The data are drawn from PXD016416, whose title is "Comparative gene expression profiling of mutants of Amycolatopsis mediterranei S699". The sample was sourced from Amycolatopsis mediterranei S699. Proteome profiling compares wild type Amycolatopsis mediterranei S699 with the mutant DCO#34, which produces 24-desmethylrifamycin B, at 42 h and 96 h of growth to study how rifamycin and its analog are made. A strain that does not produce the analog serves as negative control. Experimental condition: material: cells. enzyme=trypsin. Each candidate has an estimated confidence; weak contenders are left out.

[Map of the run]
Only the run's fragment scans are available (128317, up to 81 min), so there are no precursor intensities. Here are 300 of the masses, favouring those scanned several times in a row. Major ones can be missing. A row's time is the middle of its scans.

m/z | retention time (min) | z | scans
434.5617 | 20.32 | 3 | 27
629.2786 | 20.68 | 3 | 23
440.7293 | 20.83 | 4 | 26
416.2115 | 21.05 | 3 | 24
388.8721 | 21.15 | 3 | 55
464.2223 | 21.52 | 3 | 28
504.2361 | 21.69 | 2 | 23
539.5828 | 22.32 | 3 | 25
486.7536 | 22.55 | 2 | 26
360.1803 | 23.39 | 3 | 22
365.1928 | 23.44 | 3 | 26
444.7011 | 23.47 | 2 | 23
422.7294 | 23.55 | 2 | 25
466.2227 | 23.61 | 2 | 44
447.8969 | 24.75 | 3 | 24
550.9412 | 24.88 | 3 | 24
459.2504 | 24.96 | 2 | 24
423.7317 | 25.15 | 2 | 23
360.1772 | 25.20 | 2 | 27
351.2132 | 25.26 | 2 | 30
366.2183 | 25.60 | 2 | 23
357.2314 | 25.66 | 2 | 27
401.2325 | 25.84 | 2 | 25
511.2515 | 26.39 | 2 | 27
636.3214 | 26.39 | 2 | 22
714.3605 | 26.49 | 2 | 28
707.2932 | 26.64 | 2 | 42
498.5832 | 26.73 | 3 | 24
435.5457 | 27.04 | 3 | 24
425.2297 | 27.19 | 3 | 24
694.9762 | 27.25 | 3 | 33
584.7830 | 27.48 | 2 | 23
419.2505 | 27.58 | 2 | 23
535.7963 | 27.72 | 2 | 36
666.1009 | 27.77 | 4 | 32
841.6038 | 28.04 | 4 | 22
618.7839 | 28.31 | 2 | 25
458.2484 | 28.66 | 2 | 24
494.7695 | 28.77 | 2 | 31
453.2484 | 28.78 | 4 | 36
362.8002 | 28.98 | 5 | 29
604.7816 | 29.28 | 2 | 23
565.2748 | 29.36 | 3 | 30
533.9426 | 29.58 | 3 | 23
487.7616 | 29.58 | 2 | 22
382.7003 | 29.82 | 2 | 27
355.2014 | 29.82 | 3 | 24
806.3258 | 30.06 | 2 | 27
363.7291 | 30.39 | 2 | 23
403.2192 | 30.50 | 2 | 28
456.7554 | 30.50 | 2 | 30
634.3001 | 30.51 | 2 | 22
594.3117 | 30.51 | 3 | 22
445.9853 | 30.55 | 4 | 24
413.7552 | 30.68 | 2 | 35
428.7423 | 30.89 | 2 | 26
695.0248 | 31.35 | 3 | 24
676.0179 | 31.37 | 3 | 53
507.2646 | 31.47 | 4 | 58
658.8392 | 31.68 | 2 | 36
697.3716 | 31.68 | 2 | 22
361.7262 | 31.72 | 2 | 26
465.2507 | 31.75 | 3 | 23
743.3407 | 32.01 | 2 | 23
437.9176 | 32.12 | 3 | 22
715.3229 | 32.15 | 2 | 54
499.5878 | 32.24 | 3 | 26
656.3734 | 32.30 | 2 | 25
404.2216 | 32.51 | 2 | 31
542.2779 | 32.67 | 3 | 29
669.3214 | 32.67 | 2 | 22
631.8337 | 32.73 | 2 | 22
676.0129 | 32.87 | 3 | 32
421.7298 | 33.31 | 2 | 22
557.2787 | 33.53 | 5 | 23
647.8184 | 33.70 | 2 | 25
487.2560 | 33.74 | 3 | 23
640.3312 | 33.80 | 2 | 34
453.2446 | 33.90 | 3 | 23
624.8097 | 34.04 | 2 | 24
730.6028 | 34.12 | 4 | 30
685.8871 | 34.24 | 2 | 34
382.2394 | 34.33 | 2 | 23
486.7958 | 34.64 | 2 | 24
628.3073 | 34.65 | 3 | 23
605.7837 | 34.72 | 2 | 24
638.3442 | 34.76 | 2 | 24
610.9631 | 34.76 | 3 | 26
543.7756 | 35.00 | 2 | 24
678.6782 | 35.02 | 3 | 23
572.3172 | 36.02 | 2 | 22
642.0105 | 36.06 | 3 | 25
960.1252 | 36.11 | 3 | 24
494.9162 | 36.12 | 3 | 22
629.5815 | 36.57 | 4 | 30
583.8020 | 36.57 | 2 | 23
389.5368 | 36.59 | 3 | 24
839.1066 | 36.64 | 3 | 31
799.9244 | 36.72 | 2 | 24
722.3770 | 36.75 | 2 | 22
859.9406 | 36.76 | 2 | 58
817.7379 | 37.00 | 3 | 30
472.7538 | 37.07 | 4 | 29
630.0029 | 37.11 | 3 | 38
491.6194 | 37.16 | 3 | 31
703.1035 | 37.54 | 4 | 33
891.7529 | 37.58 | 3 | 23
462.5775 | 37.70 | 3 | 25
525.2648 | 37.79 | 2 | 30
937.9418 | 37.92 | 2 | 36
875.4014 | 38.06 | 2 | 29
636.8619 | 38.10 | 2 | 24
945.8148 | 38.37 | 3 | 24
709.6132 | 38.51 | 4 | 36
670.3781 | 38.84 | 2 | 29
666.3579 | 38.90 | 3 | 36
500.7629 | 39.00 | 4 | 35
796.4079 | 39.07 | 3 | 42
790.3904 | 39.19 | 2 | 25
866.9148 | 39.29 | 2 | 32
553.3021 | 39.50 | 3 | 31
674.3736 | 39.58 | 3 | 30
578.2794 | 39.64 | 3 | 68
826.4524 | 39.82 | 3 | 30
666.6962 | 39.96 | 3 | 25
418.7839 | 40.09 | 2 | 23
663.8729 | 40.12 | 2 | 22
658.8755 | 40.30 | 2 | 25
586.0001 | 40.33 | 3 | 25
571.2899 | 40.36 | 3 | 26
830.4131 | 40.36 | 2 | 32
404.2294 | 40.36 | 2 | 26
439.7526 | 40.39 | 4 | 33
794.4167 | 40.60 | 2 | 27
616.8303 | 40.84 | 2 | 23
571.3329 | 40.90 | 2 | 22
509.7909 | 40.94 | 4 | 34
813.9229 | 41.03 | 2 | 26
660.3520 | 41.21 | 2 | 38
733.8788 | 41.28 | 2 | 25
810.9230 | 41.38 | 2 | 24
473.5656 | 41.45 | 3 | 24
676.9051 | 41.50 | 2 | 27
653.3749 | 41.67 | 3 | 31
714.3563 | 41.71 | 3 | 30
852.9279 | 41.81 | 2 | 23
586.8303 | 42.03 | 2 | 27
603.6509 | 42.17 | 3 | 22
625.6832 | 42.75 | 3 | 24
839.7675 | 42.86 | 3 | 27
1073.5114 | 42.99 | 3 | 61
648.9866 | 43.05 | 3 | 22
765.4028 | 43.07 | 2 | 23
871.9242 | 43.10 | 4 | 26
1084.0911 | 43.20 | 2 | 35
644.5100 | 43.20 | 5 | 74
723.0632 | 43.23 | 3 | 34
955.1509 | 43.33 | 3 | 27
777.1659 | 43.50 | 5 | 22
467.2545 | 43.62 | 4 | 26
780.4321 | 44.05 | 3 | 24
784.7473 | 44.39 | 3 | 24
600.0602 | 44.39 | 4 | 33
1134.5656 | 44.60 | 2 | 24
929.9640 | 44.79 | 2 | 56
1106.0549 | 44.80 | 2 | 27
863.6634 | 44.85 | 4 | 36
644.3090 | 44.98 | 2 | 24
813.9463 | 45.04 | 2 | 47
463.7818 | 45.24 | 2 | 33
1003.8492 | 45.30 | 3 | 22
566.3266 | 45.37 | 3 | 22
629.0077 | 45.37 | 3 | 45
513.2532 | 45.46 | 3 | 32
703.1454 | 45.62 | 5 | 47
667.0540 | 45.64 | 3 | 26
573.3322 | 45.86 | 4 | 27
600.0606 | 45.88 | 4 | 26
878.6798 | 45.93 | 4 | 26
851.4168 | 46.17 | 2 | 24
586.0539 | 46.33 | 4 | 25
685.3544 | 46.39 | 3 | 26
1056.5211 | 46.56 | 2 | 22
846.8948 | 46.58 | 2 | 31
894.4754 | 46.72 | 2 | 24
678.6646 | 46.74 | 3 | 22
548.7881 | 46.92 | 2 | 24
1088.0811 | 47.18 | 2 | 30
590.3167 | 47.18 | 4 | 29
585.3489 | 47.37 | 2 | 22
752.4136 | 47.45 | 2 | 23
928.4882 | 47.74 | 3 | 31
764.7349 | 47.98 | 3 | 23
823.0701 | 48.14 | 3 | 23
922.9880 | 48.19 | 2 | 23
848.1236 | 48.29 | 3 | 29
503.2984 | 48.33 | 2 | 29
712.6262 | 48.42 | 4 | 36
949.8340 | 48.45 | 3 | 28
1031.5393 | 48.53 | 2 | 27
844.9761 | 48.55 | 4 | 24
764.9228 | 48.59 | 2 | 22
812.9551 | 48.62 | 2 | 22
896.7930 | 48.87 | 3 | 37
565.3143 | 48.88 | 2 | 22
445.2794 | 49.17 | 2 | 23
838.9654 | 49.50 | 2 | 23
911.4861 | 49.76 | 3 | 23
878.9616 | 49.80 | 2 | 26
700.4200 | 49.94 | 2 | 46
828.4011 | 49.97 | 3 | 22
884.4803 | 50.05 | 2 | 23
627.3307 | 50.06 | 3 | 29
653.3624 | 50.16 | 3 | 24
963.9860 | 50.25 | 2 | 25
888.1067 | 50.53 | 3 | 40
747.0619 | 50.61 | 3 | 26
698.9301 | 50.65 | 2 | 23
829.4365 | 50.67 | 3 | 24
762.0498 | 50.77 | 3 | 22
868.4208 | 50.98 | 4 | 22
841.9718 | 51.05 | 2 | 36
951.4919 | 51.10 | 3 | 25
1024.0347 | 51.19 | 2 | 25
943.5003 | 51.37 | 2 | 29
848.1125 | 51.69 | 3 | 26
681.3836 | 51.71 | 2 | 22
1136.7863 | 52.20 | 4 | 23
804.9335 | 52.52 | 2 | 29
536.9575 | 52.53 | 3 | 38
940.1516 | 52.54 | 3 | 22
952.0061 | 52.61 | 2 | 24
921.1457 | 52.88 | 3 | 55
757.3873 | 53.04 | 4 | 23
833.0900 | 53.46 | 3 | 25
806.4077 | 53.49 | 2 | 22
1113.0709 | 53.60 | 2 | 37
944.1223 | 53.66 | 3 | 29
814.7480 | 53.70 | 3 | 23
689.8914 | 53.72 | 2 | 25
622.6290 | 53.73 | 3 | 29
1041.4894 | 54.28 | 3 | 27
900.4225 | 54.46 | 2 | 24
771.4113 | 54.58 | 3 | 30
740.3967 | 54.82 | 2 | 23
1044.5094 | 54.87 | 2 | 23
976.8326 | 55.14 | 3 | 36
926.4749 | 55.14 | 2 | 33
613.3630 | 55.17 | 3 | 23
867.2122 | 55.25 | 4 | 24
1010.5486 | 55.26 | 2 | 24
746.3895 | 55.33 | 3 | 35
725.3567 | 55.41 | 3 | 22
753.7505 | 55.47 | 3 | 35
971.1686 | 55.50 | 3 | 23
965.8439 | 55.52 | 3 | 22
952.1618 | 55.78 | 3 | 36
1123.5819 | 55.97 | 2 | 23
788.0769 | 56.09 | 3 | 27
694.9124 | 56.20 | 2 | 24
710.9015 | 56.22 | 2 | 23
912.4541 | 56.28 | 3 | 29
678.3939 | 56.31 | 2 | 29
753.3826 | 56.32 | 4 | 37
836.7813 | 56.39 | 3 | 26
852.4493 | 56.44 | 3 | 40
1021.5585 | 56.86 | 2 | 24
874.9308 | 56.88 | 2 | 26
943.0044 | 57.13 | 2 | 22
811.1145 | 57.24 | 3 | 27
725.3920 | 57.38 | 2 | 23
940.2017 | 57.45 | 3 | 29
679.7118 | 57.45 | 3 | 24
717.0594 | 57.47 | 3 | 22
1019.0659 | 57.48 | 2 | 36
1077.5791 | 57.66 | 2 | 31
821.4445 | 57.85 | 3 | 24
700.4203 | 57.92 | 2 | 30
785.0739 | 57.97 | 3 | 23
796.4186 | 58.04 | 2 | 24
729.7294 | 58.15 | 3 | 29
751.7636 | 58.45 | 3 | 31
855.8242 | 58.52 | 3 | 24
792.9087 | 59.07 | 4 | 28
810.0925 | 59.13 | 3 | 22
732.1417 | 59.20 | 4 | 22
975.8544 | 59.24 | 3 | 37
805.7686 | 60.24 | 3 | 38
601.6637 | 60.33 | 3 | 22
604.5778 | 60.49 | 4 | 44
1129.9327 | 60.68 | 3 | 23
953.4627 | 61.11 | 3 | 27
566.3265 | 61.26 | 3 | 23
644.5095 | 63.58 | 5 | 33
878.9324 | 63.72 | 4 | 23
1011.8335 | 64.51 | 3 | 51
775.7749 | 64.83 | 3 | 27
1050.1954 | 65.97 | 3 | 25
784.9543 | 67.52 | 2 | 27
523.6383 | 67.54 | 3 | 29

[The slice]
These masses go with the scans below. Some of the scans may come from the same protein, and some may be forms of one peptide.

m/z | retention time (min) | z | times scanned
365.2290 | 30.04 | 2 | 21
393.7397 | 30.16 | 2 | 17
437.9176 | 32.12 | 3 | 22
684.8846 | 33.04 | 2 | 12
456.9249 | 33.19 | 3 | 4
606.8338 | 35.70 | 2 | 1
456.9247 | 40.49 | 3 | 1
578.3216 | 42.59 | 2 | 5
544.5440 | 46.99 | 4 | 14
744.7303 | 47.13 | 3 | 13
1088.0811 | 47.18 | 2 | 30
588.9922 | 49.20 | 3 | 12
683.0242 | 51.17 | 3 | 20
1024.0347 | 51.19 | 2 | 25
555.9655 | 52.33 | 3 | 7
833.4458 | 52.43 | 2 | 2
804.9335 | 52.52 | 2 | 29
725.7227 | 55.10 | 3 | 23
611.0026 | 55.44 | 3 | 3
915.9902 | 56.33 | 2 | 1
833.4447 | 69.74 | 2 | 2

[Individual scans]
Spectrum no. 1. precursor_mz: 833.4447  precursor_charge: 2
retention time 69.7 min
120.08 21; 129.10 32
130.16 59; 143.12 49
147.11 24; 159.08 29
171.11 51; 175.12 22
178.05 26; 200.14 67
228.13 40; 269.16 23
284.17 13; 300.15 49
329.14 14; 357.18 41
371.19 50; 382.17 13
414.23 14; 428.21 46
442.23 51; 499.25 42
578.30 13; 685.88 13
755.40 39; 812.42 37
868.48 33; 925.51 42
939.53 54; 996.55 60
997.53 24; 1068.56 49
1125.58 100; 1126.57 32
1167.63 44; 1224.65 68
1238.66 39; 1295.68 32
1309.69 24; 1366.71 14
Possible peptides:
1. (+57.02)-GIEAAVEAITEQLHK (prob. 45%)
2. GIE(+57.02)AAVEAITEQLHK (prob. 15%)
3. GIEAAVEAITE(+57.02)QLHK (prob. 5%)
4. GIEAAVE(+57.02)AITEQLHK (prob. 5%)
The fragments leave the site open.
Protein: Chaperonin GroEL (groEL, A0A9R0UDX7), if the peptide is right
Peak annotations, assuming the first: 200.14 = a2, 939.53 = y8, 371.19 = int. EQL, 1068.56 = y9, 300.15 = int. AVE, 428.21 = b4, 1167.63 = y10, 499.25 = b5, 357.18 = b3, 228.13 = b2, 755.40 = y6, 1238.66 = y11, 868.48 = y7, 129.10 = y1-H2O, 147.11 = y1, 1309.69 = y12, 284.17 = y2

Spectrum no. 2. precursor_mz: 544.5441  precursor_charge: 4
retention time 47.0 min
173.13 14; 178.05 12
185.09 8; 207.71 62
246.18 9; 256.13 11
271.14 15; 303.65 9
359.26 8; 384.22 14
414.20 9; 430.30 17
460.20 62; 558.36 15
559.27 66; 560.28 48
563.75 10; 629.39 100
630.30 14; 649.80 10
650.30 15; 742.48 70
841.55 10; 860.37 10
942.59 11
Possible peptides:
1. KTDDVAGDGTTTATVLAQALVK (prob. 99%)
Protein: Chaperonin GroEL (groEL, A0A9R0UDX7)
Peak annotations: 629.39 = y6, 742.48 = y7, 559.27 = b5, 460.20 = b4, 430.30 = y4, 558.36 = y5, 271.14 = int. AQA, 384.22 = int. LAQA, 942.59 = y9, 841.55 = y8, 246.18 = y2, 359.26 = y3

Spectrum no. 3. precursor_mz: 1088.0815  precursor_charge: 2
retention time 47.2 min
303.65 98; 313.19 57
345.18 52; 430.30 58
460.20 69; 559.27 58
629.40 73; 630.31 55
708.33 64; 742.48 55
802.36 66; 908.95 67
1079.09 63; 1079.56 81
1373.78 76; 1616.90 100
Same neutral mass as scan 2, at another charge and at about the same time. Recurring here: scan 2's b4, b5, y4, y6 and y7.
Possible peptides:
1. KTDDVAGDGTTTATVLAQALVK (prob. 90%)
Protein: Chaperonin GroEL (groEL, A0A9R0UDX7)
Peak annotations: 1616.90 = y17, 1079.56 = precursor-NH3++, 1373.78 = y14, 629.40 = y6, 460.20 = b4, 908.95 = b19++, 802.36 = b8, 708.33 = b15-H2O++, 1079.09 = precursor-H2O++, 559.27 = b5, 430.30 = y4, 313.19 = int. LAQ, 742.48 = y7, 630.31 = b6, 345.18 = b3

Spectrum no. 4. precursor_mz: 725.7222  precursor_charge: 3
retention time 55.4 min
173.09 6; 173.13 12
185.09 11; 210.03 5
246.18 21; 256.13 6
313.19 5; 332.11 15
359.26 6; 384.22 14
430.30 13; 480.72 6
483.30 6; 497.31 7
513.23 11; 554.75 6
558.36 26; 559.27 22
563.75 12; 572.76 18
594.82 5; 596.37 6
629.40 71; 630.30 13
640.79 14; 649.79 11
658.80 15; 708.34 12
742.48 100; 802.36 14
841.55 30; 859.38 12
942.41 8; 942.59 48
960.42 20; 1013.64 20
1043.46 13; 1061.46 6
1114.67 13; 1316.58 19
The same neutral mass as scan 2, in a different charge state, but 8 min later. Shared peaks include that scan's y2, y3, y4, y5, y6, y7, y8 and y9.
Possible peptides:
1. KTDDVAGDGTTTATVLAQALVK (prob. 99%)
Protein: Chaperonin GroEL (groEL, A0A9R0UDX7)
Peak annotations: 742.48 = y7, 629.40 = y6, 942.59 = y9, 841.55 = y8, 558.36 = y5, 559.27 = b5, 246.18 = y2, 1013.64 = y10, 960.42 = b10, 1316.58 = b14-H2O, 572.76 = b12-H2O++, 332.11 = int. TDD, 658.80 = b14-H2O++, 384.22 = int. LAQA, 802.36 = b8, 1043.46 = b11-H2O, 430.30 = y4, 1114.67 = y11, 630.30 = b6, 708.34 = b15-H2O++, 859.38 = b9, 942.41 = b10-H2O, 480.72 = b10++, 1061.46 = b11, 173.09 = b3++, 359.26 = y3, 313.19 = int. LAQ

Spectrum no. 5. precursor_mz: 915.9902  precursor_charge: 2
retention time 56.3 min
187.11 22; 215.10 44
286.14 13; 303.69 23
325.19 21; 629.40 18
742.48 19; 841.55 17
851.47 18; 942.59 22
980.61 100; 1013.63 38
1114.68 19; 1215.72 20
Against scan 4, this peptide measures about 344.18 Da lighter. Shared peaks include that scan's y6, y7, y8, y9, y10 and y11.
Possible peptides:
1. DVAGDGTTTATVLAQALVK (prob. 99%)
Protein: Chaperonin GroEL (groEL, A0A9R0UDX7)
Peak annotations: 215.10 = b2, 1013.63 = y10, 187.11 = a2, 942.59 = y9, 1215.72 = y12, 1114.68 = y11, 742.48 = y7, 629.40 = y6, 841.55 = y8, 286.14 = b3

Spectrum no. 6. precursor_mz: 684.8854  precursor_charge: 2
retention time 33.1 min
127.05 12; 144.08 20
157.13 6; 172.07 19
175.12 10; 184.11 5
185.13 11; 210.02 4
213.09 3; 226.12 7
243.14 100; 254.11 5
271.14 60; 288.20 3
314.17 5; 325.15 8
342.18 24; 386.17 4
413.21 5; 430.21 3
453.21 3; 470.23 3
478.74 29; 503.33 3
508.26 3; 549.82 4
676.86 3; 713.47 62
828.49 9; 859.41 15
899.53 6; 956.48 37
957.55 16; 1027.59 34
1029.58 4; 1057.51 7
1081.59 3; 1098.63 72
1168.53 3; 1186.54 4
Possible peptides:
1. (+57.02)-NVAAGADPISLKR (prob. 60%)
Protein: Chaperonin GroEL (groEL, A0A9R0UDX7), if the peptide is right
Peak annotations: 243.14 = a2, 1098.63 = y11, 713.47 = y6, 271.14 = b2, 1027.59 = y10, 342.18 = b3, 144.08 = a1, 172.07 = b1, 175.12 = y1, 828.49 = y7, 325.15 = b3-NH3, 899.53 = y8, 254.11 = b2-NH3, 413.21 = b4, 549.82 = y11++, 503.33 = y4, 453.21 = b5-NH3, 470.23 = b5, 1081.59 = y11-NH3, 213.09 = int. DP

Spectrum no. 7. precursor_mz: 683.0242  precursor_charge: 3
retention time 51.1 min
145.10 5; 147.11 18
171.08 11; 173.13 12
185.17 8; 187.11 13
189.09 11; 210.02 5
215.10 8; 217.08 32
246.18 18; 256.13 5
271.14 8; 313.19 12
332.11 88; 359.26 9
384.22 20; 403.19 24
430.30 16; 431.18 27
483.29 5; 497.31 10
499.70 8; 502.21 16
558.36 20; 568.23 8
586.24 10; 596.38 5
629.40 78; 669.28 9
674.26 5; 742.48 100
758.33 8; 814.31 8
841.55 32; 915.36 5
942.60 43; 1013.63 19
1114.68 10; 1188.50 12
Against scan 4, the neutral mass is about 128.09 Da lighter. Recurring here: scan 4's y4, y5, y6, y7, y8, y9, y10 and y11. Moved by the same mass: scan 4's b5 to 431.18 (b4 here), b6 to 502.21 (b5 here), b8 to 674.26 (b7 here).
Possible peptides:
1. TDDVAGDGTTTATVLAQALVK (prob. 99%)
Protein: Chaperonin GroEL (groEL, A0A9R0UDX7)
Peak annotations: 742.48 = y7, 332.11 = b3, 629.40 = y6, 942.60 = y9, 217.08 = b2, 841.55 = y8, 431.18 = b4, 384.22 = int. LAQA, 558.36 = y5, 1013.63 = y10, 246.18 = y2, 147.11 = y1, 502.21 = b5, 430.30 = y4, 187.11 = int. DV-CO, 1188.50 = b13-H2O, 313.19 = int. LAQ, 189.09 = a2, 1114.68 = y11, 359.26 = y3, 271.14 = int. AQA, 814.31 = b9-H2O, 215.10 = int. DV, 674.26 = b7

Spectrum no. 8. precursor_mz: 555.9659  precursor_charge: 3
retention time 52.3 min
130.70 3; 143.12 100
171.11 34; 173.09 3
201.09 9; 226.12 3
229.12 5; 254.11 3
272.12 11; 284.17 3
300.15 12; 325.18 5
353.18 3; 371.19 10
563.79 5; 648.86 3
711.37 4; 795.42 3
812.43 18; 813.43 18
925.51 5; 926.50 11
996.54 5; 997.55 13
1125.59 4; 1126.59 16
Possible peptides:
1. GIEAAVEAITE(+57.02)QLHK (prob. 65%)
Protein: Chaperonin GroEL (groEL, A0A9R0UDX7), if the peptide is right
Peak annotations: 143.12 = a2, 171.11 = b2, 812.43 = y6, 300.15 = b3, 272.12 = int. EAA, 371.19 = b4, 201.09 = int. EA, 996.54 = y8, 229.12 = int. VE, 925.51 = y7, 1125.59 = y9, 711.37 = y5, 353.18 = b4-H2O, 254.11 = int. EAA-H2O, 173.09 = int. EA-CO, 284.17 = y2

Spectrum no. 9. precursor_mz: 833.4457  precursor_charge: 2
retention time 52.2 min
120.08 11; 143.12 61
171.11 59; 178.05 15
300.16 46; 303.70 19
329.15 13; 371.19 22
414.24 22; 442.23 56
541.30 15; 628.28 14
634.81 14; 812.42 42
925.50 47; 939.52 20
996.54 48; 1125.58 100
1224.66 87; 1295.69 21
Possible peptides:
1. GIEAAVEAITEQLH(+57.02)K (prob. 45%)
2. GIEAAVEAITE(+57.02)QLHK (prob. 30%)
The fragments leave the site open.
Protein: Chaperonin GroEL (groEL, A0A9R0UDX7), if the peptide is right
Peak annotations, assuming the first: 1125.58 = y9, 1224.66 = y10, 143.12 = a2, 171.11 = b2, 442.23 = b5, 996.54 = y8, 925.50 = y7, 300.16 = b3, 812.42 = y6, 414.24 = a5, 371.19 = b4, 1295.69 = y11, 541.30 = b6

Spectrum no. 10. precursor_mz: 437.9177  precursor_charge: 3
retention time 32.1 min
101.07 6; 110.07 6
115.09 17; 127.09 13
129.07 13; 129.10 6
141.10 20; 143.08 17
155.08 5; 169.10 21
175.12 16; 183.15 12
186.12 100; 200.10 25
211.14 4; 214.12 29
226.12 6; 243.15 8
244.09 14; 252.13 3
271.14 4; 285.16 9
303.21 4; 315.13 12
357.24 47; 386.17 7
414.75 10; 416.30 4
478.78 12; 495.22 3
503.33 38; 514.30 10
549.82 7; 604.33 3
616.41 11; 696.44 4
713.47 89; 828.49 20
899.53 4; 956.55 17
Possible peptides:
1. NVAAGADPISLKR (prob. 99%)
Protein: Chaperonin GroEL (groEL, A0A9R0UDX7)
Peak annotations: 186.12 = a2, 713.47 = y6, 357.24 = y6++, 503.33 = y4, 214.12 = b2, 200.10 = int. AAG, 828.49 = y7, 143.08 = int. AA, 115.09 = int. AA-CO, 956.55 = y9, 175.12 = y1, 244.09 = int. GAD, 129.07 = int. AG, 315.13 = int. AGAD, 478.78 = y9++, 183.15 = int. PI-CO, 616.41 = y5, 414.75 = y7++, 514.30 = y10++, 285.16 = b3, 549.82 = y11++, 101.07 = int. AG-CO, 211.14 = int. PI, 271.14 = int. AAGA, 303.21 = y2, 696.44 = y6-NH3, 416.30 = y3, 899.53 = y8

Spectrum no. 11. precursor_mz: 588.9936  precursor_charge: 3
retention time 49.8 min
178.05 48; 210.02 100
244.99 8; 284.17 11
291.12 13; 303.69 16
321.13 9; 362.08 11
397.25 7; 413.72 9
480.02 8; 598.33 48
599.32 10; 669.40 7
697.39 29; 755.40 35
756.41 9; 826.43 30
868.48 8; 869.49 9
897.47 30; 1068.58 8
Possible peptides:
1. RGIEAAVEAITEQLHK (prob. 90%)
Protein: Chaperonin GroEL (groEL, A0A9R0UDX7)
Peak annotations: 598.33 = b6, 755.40 = y6, 826.43 = b8, 897.47 = b9, 697.39 = b7, 284.17 = y2, 413.72 = b8++, 1068.58 = y9, 868.48 = y7, 669.40 = a7, 397.25 = y3

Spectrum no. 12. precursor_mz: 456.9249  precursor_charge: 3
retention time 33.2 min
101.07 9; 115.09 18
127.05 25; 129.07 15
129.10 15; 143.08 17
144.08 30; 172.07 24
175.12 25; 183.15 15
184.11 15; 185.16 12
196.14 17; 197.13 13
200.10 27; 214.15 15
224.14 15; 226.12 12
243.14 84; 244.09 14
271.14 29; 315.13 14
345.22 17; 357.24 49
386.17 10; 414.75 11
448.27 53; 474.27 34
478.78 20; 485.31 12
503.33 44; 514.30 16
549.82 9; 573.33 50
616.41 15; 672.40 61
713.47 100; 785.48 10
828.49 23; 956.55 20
Compared with scan 10, the neutral mass is about 57.02 Da heavier. Shared peaks include that scan's y6, y6++, y7, y7++, y9, y9++, y10++ and y11++. Moved by the same mass: scan 10's b2 to 271.14.
Possible peptides:
1. (+57.02)-NVAAGADPISLKR (prob. 85%)
Protein: Chaperonin GroEL (groEL, A0A9R0UDX7)
Peak annotations: 713.47 = y6, 243.14 = a2, 357.24 = y6++, 503.33 = y4, 144.08 = a1, 271.14 = b2, 200.10 = int. AAG, 175.12 = y1, 172.07 = b1, 828.49 = y7, 478.78 = y9++, 956.55 = y9, 115.09 = int. AA-CO, 143.08 = int. AA, 514.30 = y10++, 616.41 = y5, 129.07 = int. AG, 315.13 = int. AGAD, 244.09 = int. GAD, 414.75 = y7++, 101.07 = int. AG-CO, 549.82 = y11++

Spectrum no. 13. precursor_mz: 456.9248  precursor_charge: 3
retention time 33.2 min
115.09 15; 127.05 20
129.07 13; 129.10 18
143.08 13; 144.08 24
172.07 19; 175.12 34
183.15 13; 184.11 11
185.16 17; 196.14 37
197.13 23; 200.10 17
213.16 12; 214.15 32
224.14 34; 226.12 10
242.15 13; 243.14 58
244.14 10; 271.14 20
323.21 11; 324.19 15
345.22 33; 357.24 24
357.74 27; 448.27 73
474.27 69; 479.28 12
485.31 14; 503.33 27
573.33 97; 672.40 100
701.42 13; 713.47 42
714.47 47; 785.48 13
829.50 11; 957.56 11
Possible peptides:
1. (+57.02)-NVAAGADPISLKR (prob. 35%)
Protein: Chaperonin GroEL (groEL, A0A9R0UDX7), if the peptide is right
Peak annotations: 243.14 = a2, 713.47 = y6, 175.12 = y1, 503.33 = y4, 144.08 = a1, 357.24 = y6++, 271.14 = b2, 172.07 = b1, 200.10 = int. AAG, 242.15 = int. VAA

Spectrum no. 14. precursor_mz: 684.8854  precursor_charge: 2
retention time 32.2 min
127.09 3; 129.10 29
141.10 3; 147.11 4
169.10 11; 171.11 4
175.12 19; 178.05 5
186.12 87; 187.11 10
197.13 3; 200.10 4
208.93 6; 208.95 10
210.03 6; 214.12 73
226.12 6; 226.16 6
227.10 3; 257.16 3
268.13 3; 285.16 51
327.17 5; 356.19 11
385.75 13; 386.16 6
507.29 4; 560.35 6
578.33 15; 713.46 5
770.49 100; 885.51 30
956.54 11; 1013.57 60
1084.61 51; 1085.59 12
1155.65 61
Compared with scan 10, this peptide measures about 57.02 Da heavier. Recurring here: that scan's b2, b3 and y1. Shifted by that mass, divided by the ion's charge: that scan's y4 to 560.35, y6 to 770.49, y6++ to 385.75, y7 to 885.51, y8 to 956.54.
Possible peptides:
1. NVAAGADPISLK(+57.02)R (prob. 70%)
Protein: Chaperonin GroEL (groEL, A0A9R0UDX7), if the peptide is right
Peak annotations: 770.49 = y6, 186.12 = a2, 214.12 = b2, 1155.65 = y11, 1013.57 = y9, 285.16 = b3, 1084.61 = y10, 885.51 = y7, 175.12 = y1, 578.33 = y11++, 385.75 = y6++, 956.54 = y8, 356.19 = b4, 560.35 = y4, 200.10 = int. AAG, 171.11 = int. VA, 507.29 = y9++, 268.13 = b3-NH3, 257.16 = a3

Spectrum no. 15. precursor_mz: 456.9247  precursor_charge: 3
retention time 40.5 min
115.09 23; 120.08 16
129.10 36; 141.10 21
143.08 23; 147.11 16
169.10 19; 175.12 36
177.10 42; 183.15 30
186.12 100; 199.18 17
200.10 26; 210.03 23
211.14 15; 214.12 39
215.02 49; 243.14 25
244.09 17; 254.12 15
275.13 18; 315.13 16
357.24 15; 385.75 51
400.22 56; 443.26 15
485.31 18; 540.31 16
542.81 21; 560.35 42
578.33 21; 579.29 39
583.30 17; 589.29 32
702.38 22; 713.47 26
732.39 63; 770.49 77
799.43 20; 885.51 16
Relative to scan 10, this peptide measures about 57.02 Da heavier. Shared peaks include scan 10's b2 and y1. Moved by the same mass, divided by the ion's charge: that scan's y4 to 560.35, y6 to 770.49, y6++ to 385.75, y7 to 885.51, y7++ to 443.26.
Possible peptides:
1. NVAAGADPISLK(+57.02)R (prob. 70%)
Protein: Chaperonin GroEL (groEL, A0A9R0UDX7), if the peptide is right
Peak annotations: 186.12 = a2, 770.49 = y6, 385.75 = y6++, 560.35 = y4, 214.12 = b2, 175.12 = y1, 200.10 = int. AAG, 578.33 = y11++, 542.81 = y10++, 244.09 = int. GAD, 315.13 = int. AGAD, 885.51 = y7, 443.26 = y7++

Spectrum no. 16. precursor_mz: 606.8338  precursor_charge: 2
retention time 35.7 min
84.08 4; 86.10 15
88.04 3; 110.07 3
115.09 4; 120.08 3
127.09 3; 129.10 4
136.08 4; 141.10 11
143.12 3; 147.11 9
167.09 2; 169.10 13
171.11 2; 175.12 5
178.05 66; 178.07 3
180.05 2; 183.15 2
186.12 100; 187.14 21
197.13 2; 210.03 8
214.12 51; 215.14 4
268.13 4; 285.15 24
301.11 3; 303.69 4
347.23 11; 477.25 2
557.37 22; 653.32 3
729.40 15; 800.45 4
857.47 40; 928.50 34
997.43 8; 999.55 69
Relative to scan 10, this peptide measures about 99.08 Da lighter. The peaks in common include scan 10's b2 and b3. Shifted by that mass: scan 10's y7 to 729.40 (y6 here), y8 to 800.45 (y7 here), y9 to 857.47 (y8 here).
Possible peptides:
1. NVAAGAD(+57.02)PISLK (prob. 90%)
Protein: Chaperonin GroEL (groEL, A0A9R0UDX7)
Peak annotations: 186.12 = a2, 999.55 = y10, 214.12 = b2, 857.47 = y8, 928.50 = y9, 285.15 = b3, 557.37 = y5, 86.10 = L/I immonium, 729.40 = y6, 347.23 = y3, 147.11 = y1, 268.13 = b3-NH3, 84.08 = K-NH3 immonium, 129.10 = y1-H2O, 800.45 = y7, 143.12 = int. VA-CO, 301.11 = int. GAD(+57.02), 171.11 = int. VA

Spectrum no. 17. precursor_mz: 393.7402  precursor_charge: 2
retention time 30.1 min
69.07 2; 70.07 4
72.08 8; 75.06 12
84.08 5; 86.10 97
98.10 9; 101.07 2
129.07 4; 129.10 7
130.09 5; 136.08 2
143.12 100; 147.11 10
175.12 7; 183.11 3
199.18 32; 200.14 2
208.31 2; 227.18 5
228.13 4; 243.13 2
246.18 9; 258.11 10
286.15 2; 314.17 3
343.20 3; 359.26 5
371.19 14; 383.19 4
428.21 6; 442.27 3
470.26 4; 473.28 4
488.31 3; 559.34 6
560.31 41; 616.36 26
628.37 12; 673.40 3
Possible peptides:
1. (+57.02)-IGAELVK (prob. 75%)
Protein: Chaperonin GroEL (groEL, A0A9R0UDX7), if the peptide is right
Peak annotations: 143.12 = a1, 86.10 = L/I immonium, 616.36 = y6, 371.19 = int. GAEL, 258.11 = int. GAE, 147.11 = y1, 246.18 = y2, 72.08 = V immonium, 129.10 = y1-H2O, 428.21 = b4, 559.34 = y5, 359.26 = y3, 84.08 = K-NH3 immonium, 130.09 = y1-NH3, 228.13 = b2, 129.07 = int. GA, 314.17 = int. AEL, 488.31 = y4, 101.07 = int. GA-CO, 243.13 = int. EL, 200.14 = a2

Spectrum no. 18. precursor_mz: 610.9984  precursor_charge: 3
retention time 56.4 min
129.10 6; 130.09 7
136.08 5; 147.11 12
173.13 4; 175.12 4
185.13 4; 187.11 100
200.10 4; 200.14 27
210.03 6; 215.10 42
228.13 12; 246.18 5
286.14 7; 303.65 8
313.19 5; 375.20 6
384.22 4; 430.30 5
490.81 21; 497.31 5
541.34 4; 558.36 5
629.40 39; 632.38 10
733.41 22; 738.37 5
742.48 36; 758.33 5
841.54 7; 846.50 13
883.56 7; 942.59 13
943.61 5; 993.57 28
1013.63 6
The same neutral mass as scan 5, at another charge and at about the same time. Shared peaks include scan 5's b2, b3, y6, y7, y9 and y10.
Possible peptides:
1. DVAGDGTTTATVLAQALVK (prob. 99%)
Protein: Chaperonin GroEL (groEL, A0A9R0UDX7)
Peak annotations: 187.11 = a2, 215.10 = b2, 629.40 = y6, 742.48 = y7, 942.59 = y9, 228.13 = int. VAG, 147.11 = y1, 286.14 = b3, 130.09 = y1-NH3, 129.10 = y1-H2O, 1013.63 = y10, 313.19 = int. LAQ, 558.36 = y5, 430.30 = y4, 246.18 = y2, 185.13 = int. LA, 541.34 = y5-NH3, 384.22 = int. LAQA, 200.10 = int. AQ

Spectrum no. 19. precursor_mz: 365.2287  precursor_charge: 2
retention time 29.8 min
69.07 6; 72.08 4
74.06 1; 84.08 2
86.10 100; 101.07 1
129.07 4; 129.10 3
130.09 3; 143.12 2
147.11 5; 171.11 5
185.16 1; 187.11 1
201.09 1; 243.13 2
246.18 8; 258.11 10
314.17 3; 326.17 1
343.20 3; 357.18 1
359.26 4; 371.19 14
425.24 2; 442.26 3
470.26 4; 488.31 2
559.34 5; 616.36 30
Possible peptides:
1. IGAELVK (prob. 99%)
Protein: Chaperonin GroEL (groEL, A0A9R0UDX7)
Peak annotations: 86.10 = L/I immonium, 616.36 = y6, 371.19 = b4, 258.11 = int. GAE, 246.18 = y2, 171.11 = b2, 147.11 = y1, 559.34 = y5, 72.08 = V immonium, 359.26 = y3, 129.07 = int. GA, 314.17 = int. AEL, 130.09 = y1-NH3, 129.10 = y1-H2O, 343.20 = a4, 143.12 = a2, 488.31 = y4, 84.08 = K-NH3 immonium, 243.13 = int. EL, 201.09 = int. AE, 101.07 = int. GA-CO

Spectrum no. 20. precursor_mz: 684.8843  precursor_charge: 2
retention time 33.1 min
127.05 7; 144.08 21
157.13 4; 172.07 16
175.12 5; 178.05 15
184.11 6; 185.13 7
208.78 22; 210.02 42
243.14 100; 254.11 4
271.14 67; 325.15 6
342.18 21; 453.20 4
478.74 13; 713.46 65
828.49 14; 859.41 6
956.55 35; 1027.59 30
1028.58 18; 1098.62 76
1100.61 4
The same neutral mass as scan 12, at another charge and at about the same time. Recurring here: scan 12's b1, b2, y1, y6, y7 and y9.
Possible peptides:
1. (+57.02)-NVAAGADPISLKR (prob. 70%)
Protein: Chaperonin GroEL (groEL, A0A9R0UDX7), if the peptide is right
Peak annotations: 243.14 = a2, 1098.62 = y11, 271.14 = b2, 713.46 = y6, 956.55 = y9, 1027.59 = y10, 342.18 = b3, 144.08 = a1, 172.07 = b1, 828.49 = y7, 325.15 = b3-NH3, 175.12 = y1, 254.11 = b2-NH3, 453.20 = b5-NH3

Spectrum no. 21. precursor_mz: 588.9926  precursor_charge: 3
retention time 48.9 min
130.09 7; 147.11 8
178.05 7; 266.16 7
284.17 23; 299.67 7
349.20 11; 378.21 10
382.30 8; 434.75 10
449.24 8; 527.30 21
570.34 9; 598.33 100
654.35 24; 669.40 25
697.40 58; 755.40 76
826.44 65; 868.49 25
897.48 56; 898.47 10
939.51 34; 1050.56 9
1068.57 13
Same precursor as scan 11. Recurring here: that scan's b6, b7, b8, b9, y2, y6, y7 and y9.
Possible peptides:
1. RGIEAAVEAITEQLHK (prob. 99%)
Protein: Chaperonin GroEL (groEL, A0A9R0UDX7)
Peak annotations: 598.33 = b6, 755.40 = y6, 826.44 = b8, 697.40 = b7, 897.48 = b9, 939.51 = y8, 868.49 = y7, 669.40 = a7, 654.35 = y5, 284.17 = y2, 527.30 = b5, 1068.57 = y9, 349.20 = b7++, 378.21 = y6++, 434.75 = y7++, 1050.56 = y9-H2O, 570.34 = a6, 147.11 = y1, 449.24 = b9++, 299.67 = b6++, 266.16 = y2-H2O, 130.09 = y1-NH3

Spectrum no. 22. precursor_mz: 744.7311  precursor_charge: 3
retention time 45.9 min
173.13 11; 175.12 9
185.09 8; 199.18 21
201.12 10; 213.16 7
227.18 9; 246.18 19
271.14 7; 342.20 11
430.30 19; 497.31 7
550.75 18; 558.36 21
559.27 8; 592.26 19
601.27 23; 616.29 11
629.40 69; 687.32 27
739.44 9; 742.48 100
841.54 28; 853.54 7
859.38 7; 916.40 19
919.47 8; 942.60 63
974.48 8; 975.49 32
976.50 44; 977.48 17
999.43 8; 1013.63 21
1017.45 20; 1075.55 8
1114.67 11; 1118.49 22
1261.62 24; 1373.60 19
Possible peptides:
1. (+57.02)-KTDDVAGDGTTTATVLAQALVK (prob. 25%)
2. KTDD(+57.02)VAGDGTTTATVLAQALVK (prob. 20%)
3. KTD(+57.02)DVAGDGTTTATVLAQALVK (prob. 20%)
4. KTDDVAGD(+57.02)GTTTATVLAQALVK (prob. 10%)
The fragments leave the site open.
Protein: Chaperonin GroEL (groEL, A0A9R0UDX7), if the peptide is right
Peak annotations, assuming the first: 742.48 = y7, 629.40 = y6, 942.60 = y9, 841.54 = y8, 687.32 = b14-H2O++, 601.27 = b12-H2O++, 1118.49 = b11, 1013.63 = y10, 558.36 = y5, 1017.45 = b10, 1373.60 = b14-H2O, 246.18 = y2, 430.30 = y4, 916.40 = b9, 550.75 = b11-H2O++, 1114.67 = y11, 173.13 = int. TV-CO, 616.29 = b5, 201.12 = int. TV, 999.43 = b10-H2O, 859.38 = b8, 271.14 = int. AQA, 213.16 = int. VL

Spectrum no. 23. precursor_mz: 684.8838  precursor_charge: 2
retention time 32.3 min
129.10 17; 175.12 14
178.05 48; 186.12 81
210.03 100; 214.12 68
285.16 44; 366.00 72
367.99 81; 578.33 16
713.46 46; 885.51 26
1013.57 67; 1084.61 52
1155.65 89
Against scan 10, the neutral mass is about 57.02 Da heavier. Recurring here: that scan's b2, b3, y1 and y6. Shifted by that mass, divided by the ion's charge: that scan's y7 to 885.51, y9 to 1013.57, y11++ to 578.33.
Possible peptides:
1. NVAAGAD(+57.02)PISLKR (prob. 75%)
Protein: Chaperonin GroEL (groEL, A0A9R0UDX7), if the peptide is right
Peak annotations: 1155.65 = y11, 186.12 = a2, 214.12 = b2, 1013.57 = y9, 1084.61 = y10, 713.46 = y6, 285.16 = b3, 885.51 = y7, 578.33 = y11++, 175.12 = y1

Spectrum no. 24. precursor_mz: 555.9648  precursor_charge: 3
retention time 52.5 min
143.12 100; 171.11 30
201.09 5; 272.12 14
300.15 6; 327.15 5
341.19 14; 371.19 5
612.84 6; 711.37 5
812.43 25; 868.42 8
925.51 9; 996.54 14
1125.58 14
Possible peptides:
1. GIEAAVEAITEQLH(+57.02)K (prob. 70%)
Protein: Chaperonin GroEL (groEL, A0A9R0UDX7), if the peptide is right
Peak annotations: 143.12 = a2, 171.11 = b2, 812.43 = y6, 1125.58 = y9, 996.54 = y8, 272.12 = int. EAA, 341.19 = y2, 925.51 = y7, 300.15 = b3, 612.84 = y10++, 371.19 = b4, 711.37 = y5, 201.09 = int. EA

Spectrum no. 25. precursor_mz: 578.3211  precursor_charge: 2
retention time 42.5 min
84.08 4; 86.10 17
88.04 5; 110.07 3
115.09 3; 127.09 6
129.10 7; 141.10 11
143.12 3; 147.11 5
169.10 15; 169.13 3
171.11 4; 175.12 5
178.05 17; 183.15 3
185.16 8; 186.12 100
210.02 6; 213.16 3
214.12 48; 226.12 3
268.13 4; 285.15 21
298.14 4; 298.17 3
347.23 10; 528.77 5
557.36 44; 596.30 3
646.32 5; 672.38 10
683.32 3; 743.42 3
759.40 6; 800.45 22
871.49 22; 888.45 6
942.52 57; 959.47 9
Against scan 16, the neutral mass is about 57.03 Da lighter. The peaks in common include scan 16's b2, b3, y1, y3 and y5. Shifted by that mass: that scan's y7 to 743.42, y8 to 800.45, y9 to 871.49, y10 to 942.52.
Possible peptides:
1. NVAAGADPISLK (prob. 99%)
Protein: Chaperonin GroEL (groEL, A0A9R0UDX7)
Peak annotations: 186.12 = a2, 942.52 = y10, 214.12 = b2, 557.36 = y5, 800.45 = y8, 871.49 = y9, 285.15 = b3, 86.10 = L/I immonium, 347.23 = y3, 129.10 = y1-H2O, 147.11 = y1, 88.04 = D immonium, 268.13 = b3-NH3, 84.08 = K-NH3 immonium, 171.11 = int. VA, 743.42 = y7, 298.17 = int. PIS, 143.12 = int. VA-CO

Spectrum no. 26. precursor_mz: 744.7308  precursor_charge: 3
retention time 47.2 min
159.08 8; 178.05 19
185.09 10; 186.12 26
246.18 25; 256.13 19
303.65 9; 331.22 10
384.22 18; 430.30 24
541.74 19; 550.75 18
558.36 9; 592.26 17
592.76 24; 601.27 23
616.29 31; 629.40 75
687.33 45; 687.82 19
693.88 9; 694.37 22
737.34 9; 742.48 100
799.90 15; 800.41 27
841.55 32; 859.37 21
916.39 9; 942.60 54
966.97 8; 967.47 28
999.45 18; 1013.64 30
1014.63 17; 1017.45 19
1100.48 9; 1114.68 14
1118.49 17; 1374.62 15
Compared with scan 3, this peptide measures about 57.02 Da heavier. Recurring here: scan 3's y4, y6 and y7. Moved by the same mass: that scan's b5 to 616.29, b6 to 687.33, b8 to 859.37.
Possible peptides:
1. (+57.02)-KTDDVAGDGTTTATVLAQALVK (prob. 75%)
2. K(+57.02)TDDVAGDGTTTATVLAQALVK (prob. 5%)
The fragments leave the site open.
Protein: Chaperonin GroEL (groEL, A0A9R0UDX7), if the peptide is right
Peak annotations, assuming the first: 742.48 = y7, 629.40 = y6, 942.60 = y9, 687.33 = b6, 841.55 = y8, 616.29 = b5, 1013.64 = y10, 186.12 = b1, 246.18 = y2, 430.30 = y4, 601.27 = b12-H2O++, 859.37 = b8, 1017.45 = b10, 999.45 = b10-H2O, 384.22 = int. LAQA, 550.75 = b11-H2O++, 1118.49 = b11, 1114.68 = y11, 558.36 = y5, 916.39 = b9, 737.34 = b15-NH3++, 1100.48 = b11-H2O, 159.08 = int. GT

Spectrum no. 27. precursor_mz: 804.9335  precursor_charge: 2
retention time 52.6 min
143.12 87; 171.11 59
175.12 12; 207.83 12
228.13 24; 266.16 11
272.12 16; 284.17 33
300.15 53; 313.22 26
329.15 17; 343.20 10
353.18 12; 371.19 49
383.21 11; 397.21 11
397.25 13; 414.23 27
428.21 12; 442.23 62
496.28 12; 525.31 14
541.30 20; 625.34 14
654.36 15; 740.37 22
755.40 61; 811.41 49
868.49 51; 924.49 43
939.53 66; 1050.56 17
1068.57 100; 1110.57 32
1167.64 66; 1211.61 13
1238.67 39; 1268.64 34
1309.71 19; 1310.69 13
Against scan 21, the neutral mass is about 156.10 Da lighter. Shared peaks include that scan's y2, y5, y6, y7, y8 and y9. Shifted by that mass: that scan's b5 to 371.19 (b4 here), b6 to 442.23 (b5 here), b7 to 541.30 (b6 here).
Possible peptides:
1. GIEAAVEAITEQLHK (prob. 99%)
Protein: Chaperonin GroEL (groEL, A0A9R0UDX7)
Peak annotations: 1068.57 = y9, 143.12 = a2, 1167.64 = y10, 939.53 = y8, 442.23 = b5, 755.40 = y6, 171.11 = b2, 300.15 = b3, 868.49 = y7, 371.19 = b4, 1238.67 = y11, 284.17 = y2, 414.23 = a5, 541.30 = b6, 1309.71 = y12, 1050.56 = y9-H2O, 272.12 = int. EAA, 654.36 = y5, 525.31 = y4, 397.25 = y3, 353.18 = b4-H2O, 266.16 = y2-H2O, 343.20 = a4

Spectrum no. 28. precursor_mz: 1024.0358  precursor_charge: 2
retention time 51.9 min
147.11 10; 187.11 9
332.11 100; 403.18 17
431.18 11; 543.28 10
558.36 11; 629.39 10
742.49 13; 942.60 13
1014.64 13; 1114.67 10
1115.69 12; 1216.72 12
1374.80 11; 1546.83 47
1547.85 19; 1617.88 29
The same neutral mass as scan 7, at another charge. The peaks in common include scan 7's b3, b4, y1, y5, y6, y7, y9 and y11.
Possible peptides:
1. TDDVAGDGTTTATVLAQALVK (prob. 90%)
Protein: Chaperonin GroEL (groEL, A0A9R0UDX7)
Peak annotations: 332.11 = b3, 403.18 = a4, 742.49 = y7, 942.60 = y9, 431.18 = b4, 558.36 = y5, 1114.67 = y11, 147.11 = y1, 629.39 = y6

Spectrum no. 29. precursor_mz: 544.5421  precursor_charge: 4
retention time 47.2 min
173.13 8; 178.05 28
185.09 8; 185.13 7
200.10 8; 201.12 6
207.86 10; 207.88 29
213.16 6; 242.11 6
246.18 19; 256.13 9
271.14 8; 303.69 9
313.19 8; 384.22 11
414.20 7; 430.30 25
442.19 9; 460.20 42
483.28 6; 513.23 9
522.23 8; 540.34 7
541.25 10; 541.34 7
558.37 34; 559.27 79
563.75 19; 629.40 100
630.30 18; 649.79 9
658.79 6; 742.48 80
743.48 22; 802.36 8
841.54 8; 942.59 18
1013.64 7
Same neutral mass as scan 4, in a different charge state, but 8 min earlier. Shared peaks include scan 4's y2, y4, y5, y6, y7, y8, y9 and y10.
Possible peptides:
1. KTDDVAGDGTTTATVLAQALVK (prob. 99%)
Protein: Chaperonin GroEL (groEL, A0A9R0UDX7)
Peak annotations: 629.40 = y6, 742.48 = y7, 559.27 = b5, 460.20 = b4, 558.37 = y5, 430.30 = y4, 246.18 = y2, 942.59 = y9, 630.30 = b6, 384.22 = int. LAQA, 541.25 = b5-H2O, 442.19 = b4-H2O, 313.19 = int. LAQ, 841.54 = y8, 200.10 = int. AQ, 271.14 = b5-H2O++, 173.13 = int. TV-CO, 522.23 = b11-H2O++, 802.36 = b8, 541.34 = y5-NH3, 1013.64 = y10, 185.13 = int. LA, 201.12 = int. TV, 213.16 = int. VL

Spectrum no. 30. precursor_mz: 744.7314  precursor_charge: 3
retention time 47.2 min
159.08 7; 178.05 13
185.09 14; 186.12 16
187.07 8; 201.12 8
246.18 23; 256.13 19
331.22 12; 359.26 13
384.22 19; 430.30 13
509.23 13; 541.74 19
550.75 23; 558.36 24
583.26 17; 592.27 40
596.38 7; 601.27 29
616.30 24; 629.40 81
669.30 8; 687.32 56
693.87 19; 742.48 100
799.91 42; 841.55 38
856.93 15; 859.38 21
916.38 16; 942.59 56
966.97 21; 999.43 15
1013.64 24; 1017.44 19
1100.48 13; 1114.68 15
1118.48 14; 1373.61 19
Compared with scan 3, this peptide measures about 57.02 Da heavier. The peaks in common include that scan's y4, y6 and y7. Moved by the same mass: scan 3's b5 to 616.30, b6 to 687.32, b8 to 859.38.
Possible peptides:
1. (+57.02)-KTDDVAGDGTTTATVLAQALVK (prob. 70%)
2. K(+57.02)TDDVAGDGTTTATVLAQALVK (prob. 5%)
The fragments leave the site open.
Protein: Chaperonin GroEL (groEL, A0A9R0UDX7), if the peptide is right
Peak annotations, assuming the first: 742.48 = y7, 629.40 = y6, 687.32 = b6, 942.59 = y9, 841.55 = y8, 601.27 = b12-H2O++, 1013.64 = y10, 616.30 = b5, 558.36 = y5, 246.18 = y2, 550.75 = b11-H2O++, 859.38 = b8, 1373.61 = b14-H2O, 384.22 = int. LAQA, 1017.44 = b10, 916.38 = b9, 186.12 = b1, 1114.68 = y11, 999.43 = b10-H2O, 1118.48 = b11, 1100.48 = b11-H2O, 359.26 = y3, 509.23 = b10++, 430.30 = y4, 201.12 = int. TV, 159.08 = int. GT

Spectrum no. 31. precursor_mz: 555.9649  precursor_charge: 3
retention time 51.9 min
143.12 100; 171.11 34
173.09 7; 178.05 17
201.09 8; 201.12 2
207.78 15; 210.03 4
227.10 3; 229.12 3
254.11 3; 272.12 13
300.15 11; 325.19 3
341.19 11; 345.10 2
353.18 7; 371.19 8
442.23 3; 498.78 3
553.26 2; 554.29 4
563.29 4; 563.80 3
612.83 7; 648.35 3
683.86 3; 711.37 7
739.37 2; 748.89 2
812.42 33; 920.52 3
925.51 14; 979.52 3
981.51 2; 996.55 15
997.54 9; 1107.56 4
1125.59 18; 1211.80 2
Relative to scan 27, this peptide measures about 57.02 Da heavier. The peaks in common include scan 27's b2, b3, b4 and b5. Shifted by that mass: that scan's y2 to 341.19, y5 to 711.37, y6 to 812.42, y7 to 925.51, y8 to 996.55.
Possible peptides:
1. GIEAAVEAITEQLH(+57.02)K (prob. 75%)
Protein: Chaperonin GroEL (groEL, A0A9R0UDX7), if the peptide is right
Peak annotations: 143.12 = a2, 171.11 = b2, 812.42 = y6, 1125.59 = y9, 996.55 = y8, 925.51 = y7, 272.12 = int. EAA, 300.15 = b3, 341.19 = y2, 371.19 = b4, 201.09 = int. EA, 711.37 = y5, 612.83 = y10++, 173.09 = int. EA-CO, 353.18 = b4-H2O, 563.29 = y9++, 554.29 = y9-H2O++, 979.52 = y8-NH3, 229.12 = int. VE, 648.35 = y11++, 683.86 = y12++, 254.11 = int. EAA-H2O, 442.23 = b5, 498.78 = y8++, 201.12 = int. VE-CO

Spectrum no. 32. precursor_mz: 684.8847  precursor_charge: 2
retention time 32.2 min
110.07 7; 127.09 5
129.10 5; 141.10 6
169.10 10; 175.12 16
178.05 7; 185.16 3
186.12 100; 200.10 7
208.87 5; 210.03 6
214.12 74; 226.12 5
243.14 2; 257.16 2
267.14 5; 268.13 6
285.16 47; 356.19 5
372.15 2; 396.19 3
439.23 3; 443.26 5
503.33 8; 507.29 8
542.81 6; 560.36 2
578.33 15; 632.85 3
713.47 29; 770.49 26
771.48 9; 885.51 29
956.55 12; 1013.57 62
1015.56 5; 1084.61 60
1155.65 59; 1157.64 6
Same neutral mass as scan 12, in a different charge state. A modification may sit on another residue here, which would move the fragments between the two sites. Shared peaks include that scan's y1, y4 and y6.
Possible peptides:
1. NVAAGAD(+57.02)PISLKR (prob. 70%)
Protein: Chaperonin GroEL (groEL, A0A9R0UDX7), if the peptide is right
Peak annotations: 186.12 = a2, 214.12 = b2, 1013.57 = y9, 1084.61 = y10, 1155.65 = y11, 285.16 = b3, 713.47 = y6, 885.51 = y7, 175.12 = y1, 578.33 = y11++, 956.55 = y8, 503.33 = y4, 507.29 = y9++, 200.10 = int. AAG, 542.81 = y10++, 268.13 = b3-NH3, 356.19 = b4, 267.14 = b3-H2O, 443.26 = y7++, 396.19 = b5-NH3, 372.15 = int. AGAD(+57.02), 257.16 = a3

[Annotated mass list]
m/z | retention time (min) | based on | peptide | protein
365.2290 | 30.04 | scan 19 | IGAELVK | groEL
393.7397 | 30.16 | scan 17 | (+57.02)-IGAELVK (uncertain) | groEL, if the peptide is right
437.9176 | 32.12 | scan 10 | NVAAGADPISLKR | groEL
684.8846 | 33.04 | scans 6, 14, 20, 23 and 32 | NVAAGAD(+57.02)PISLKR (uncertain) | groEL, if the peptide is right
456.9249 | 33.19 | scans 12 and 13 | (+57.02)-NVAAGADPISLKR | groEL
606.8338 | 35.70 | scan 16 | NVAAGAD(+57.02)PISLK | groEL
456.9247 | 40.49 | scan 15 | NVAAGADPISLK(+57.02)R (uncertain) | groEL, if the peptide is right
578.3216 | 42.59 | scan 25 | NVAAGADPISLK | groEL
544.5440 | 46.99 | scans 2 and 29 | KTDDVAGDGTTTATVLAQALVK | groEL
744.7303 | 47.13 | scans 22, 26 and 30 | (+57.02)-KTDDVAGDGTTTATVLAQALVK (uncertain) | groEL, if the peptide is right
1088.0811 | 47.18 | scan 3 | KTDDVAGDGTTTATVLAQALVK | groEL
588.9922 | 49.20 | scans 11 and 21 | RGIEAAVEAITEQLHK | groEL
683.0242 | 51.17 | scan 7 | TDDVAGDGTTTATVLAQALVK | groEL
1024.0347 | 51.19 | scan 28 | TDDVAGDGTTTATVLAQALVK | groEL
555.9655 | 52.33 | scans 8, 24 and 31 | GIEAAVEAITEQLH(+57.02)K (uncertain) | groEL, if the peptide is right
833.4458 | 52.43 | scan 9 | GIEAAVEAITEQLH(+57.02)K (only a guess) | groEL, if the peptide is right
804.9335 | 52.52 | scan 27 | GIEAAVEAITEQLHK | groEL
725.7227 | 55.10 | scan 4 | KTDDVAGDGTTTATVLAQALVK | groEL
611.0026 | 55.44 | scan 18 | DVAGDGTTTATVLAQALVK | groEL
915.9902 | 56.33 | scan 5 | DVAGDGTTTATVLAQALVK | groEL
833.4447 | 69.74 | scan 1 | (+57.02)-GIEAAVEAITEQLHK (only a guess) | groEL, if the peptide is right

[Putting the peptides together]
- Scans 2, 3, 4, 5, 7, 10, 11, 12, 16, 18, 19, 21, 25, 27, 28 and 29: 8 peptides of Chaperonin GroEL (groEL, A0A9R0UDX7). These scans cover residues 68-74, 79-100 and 105-132 of its 542 residues. Scans 1, 6, 8, 9, 13, 14, 15, 17, 20, 22, 23, 24, 26, 30, 31 and 32 may belong here too.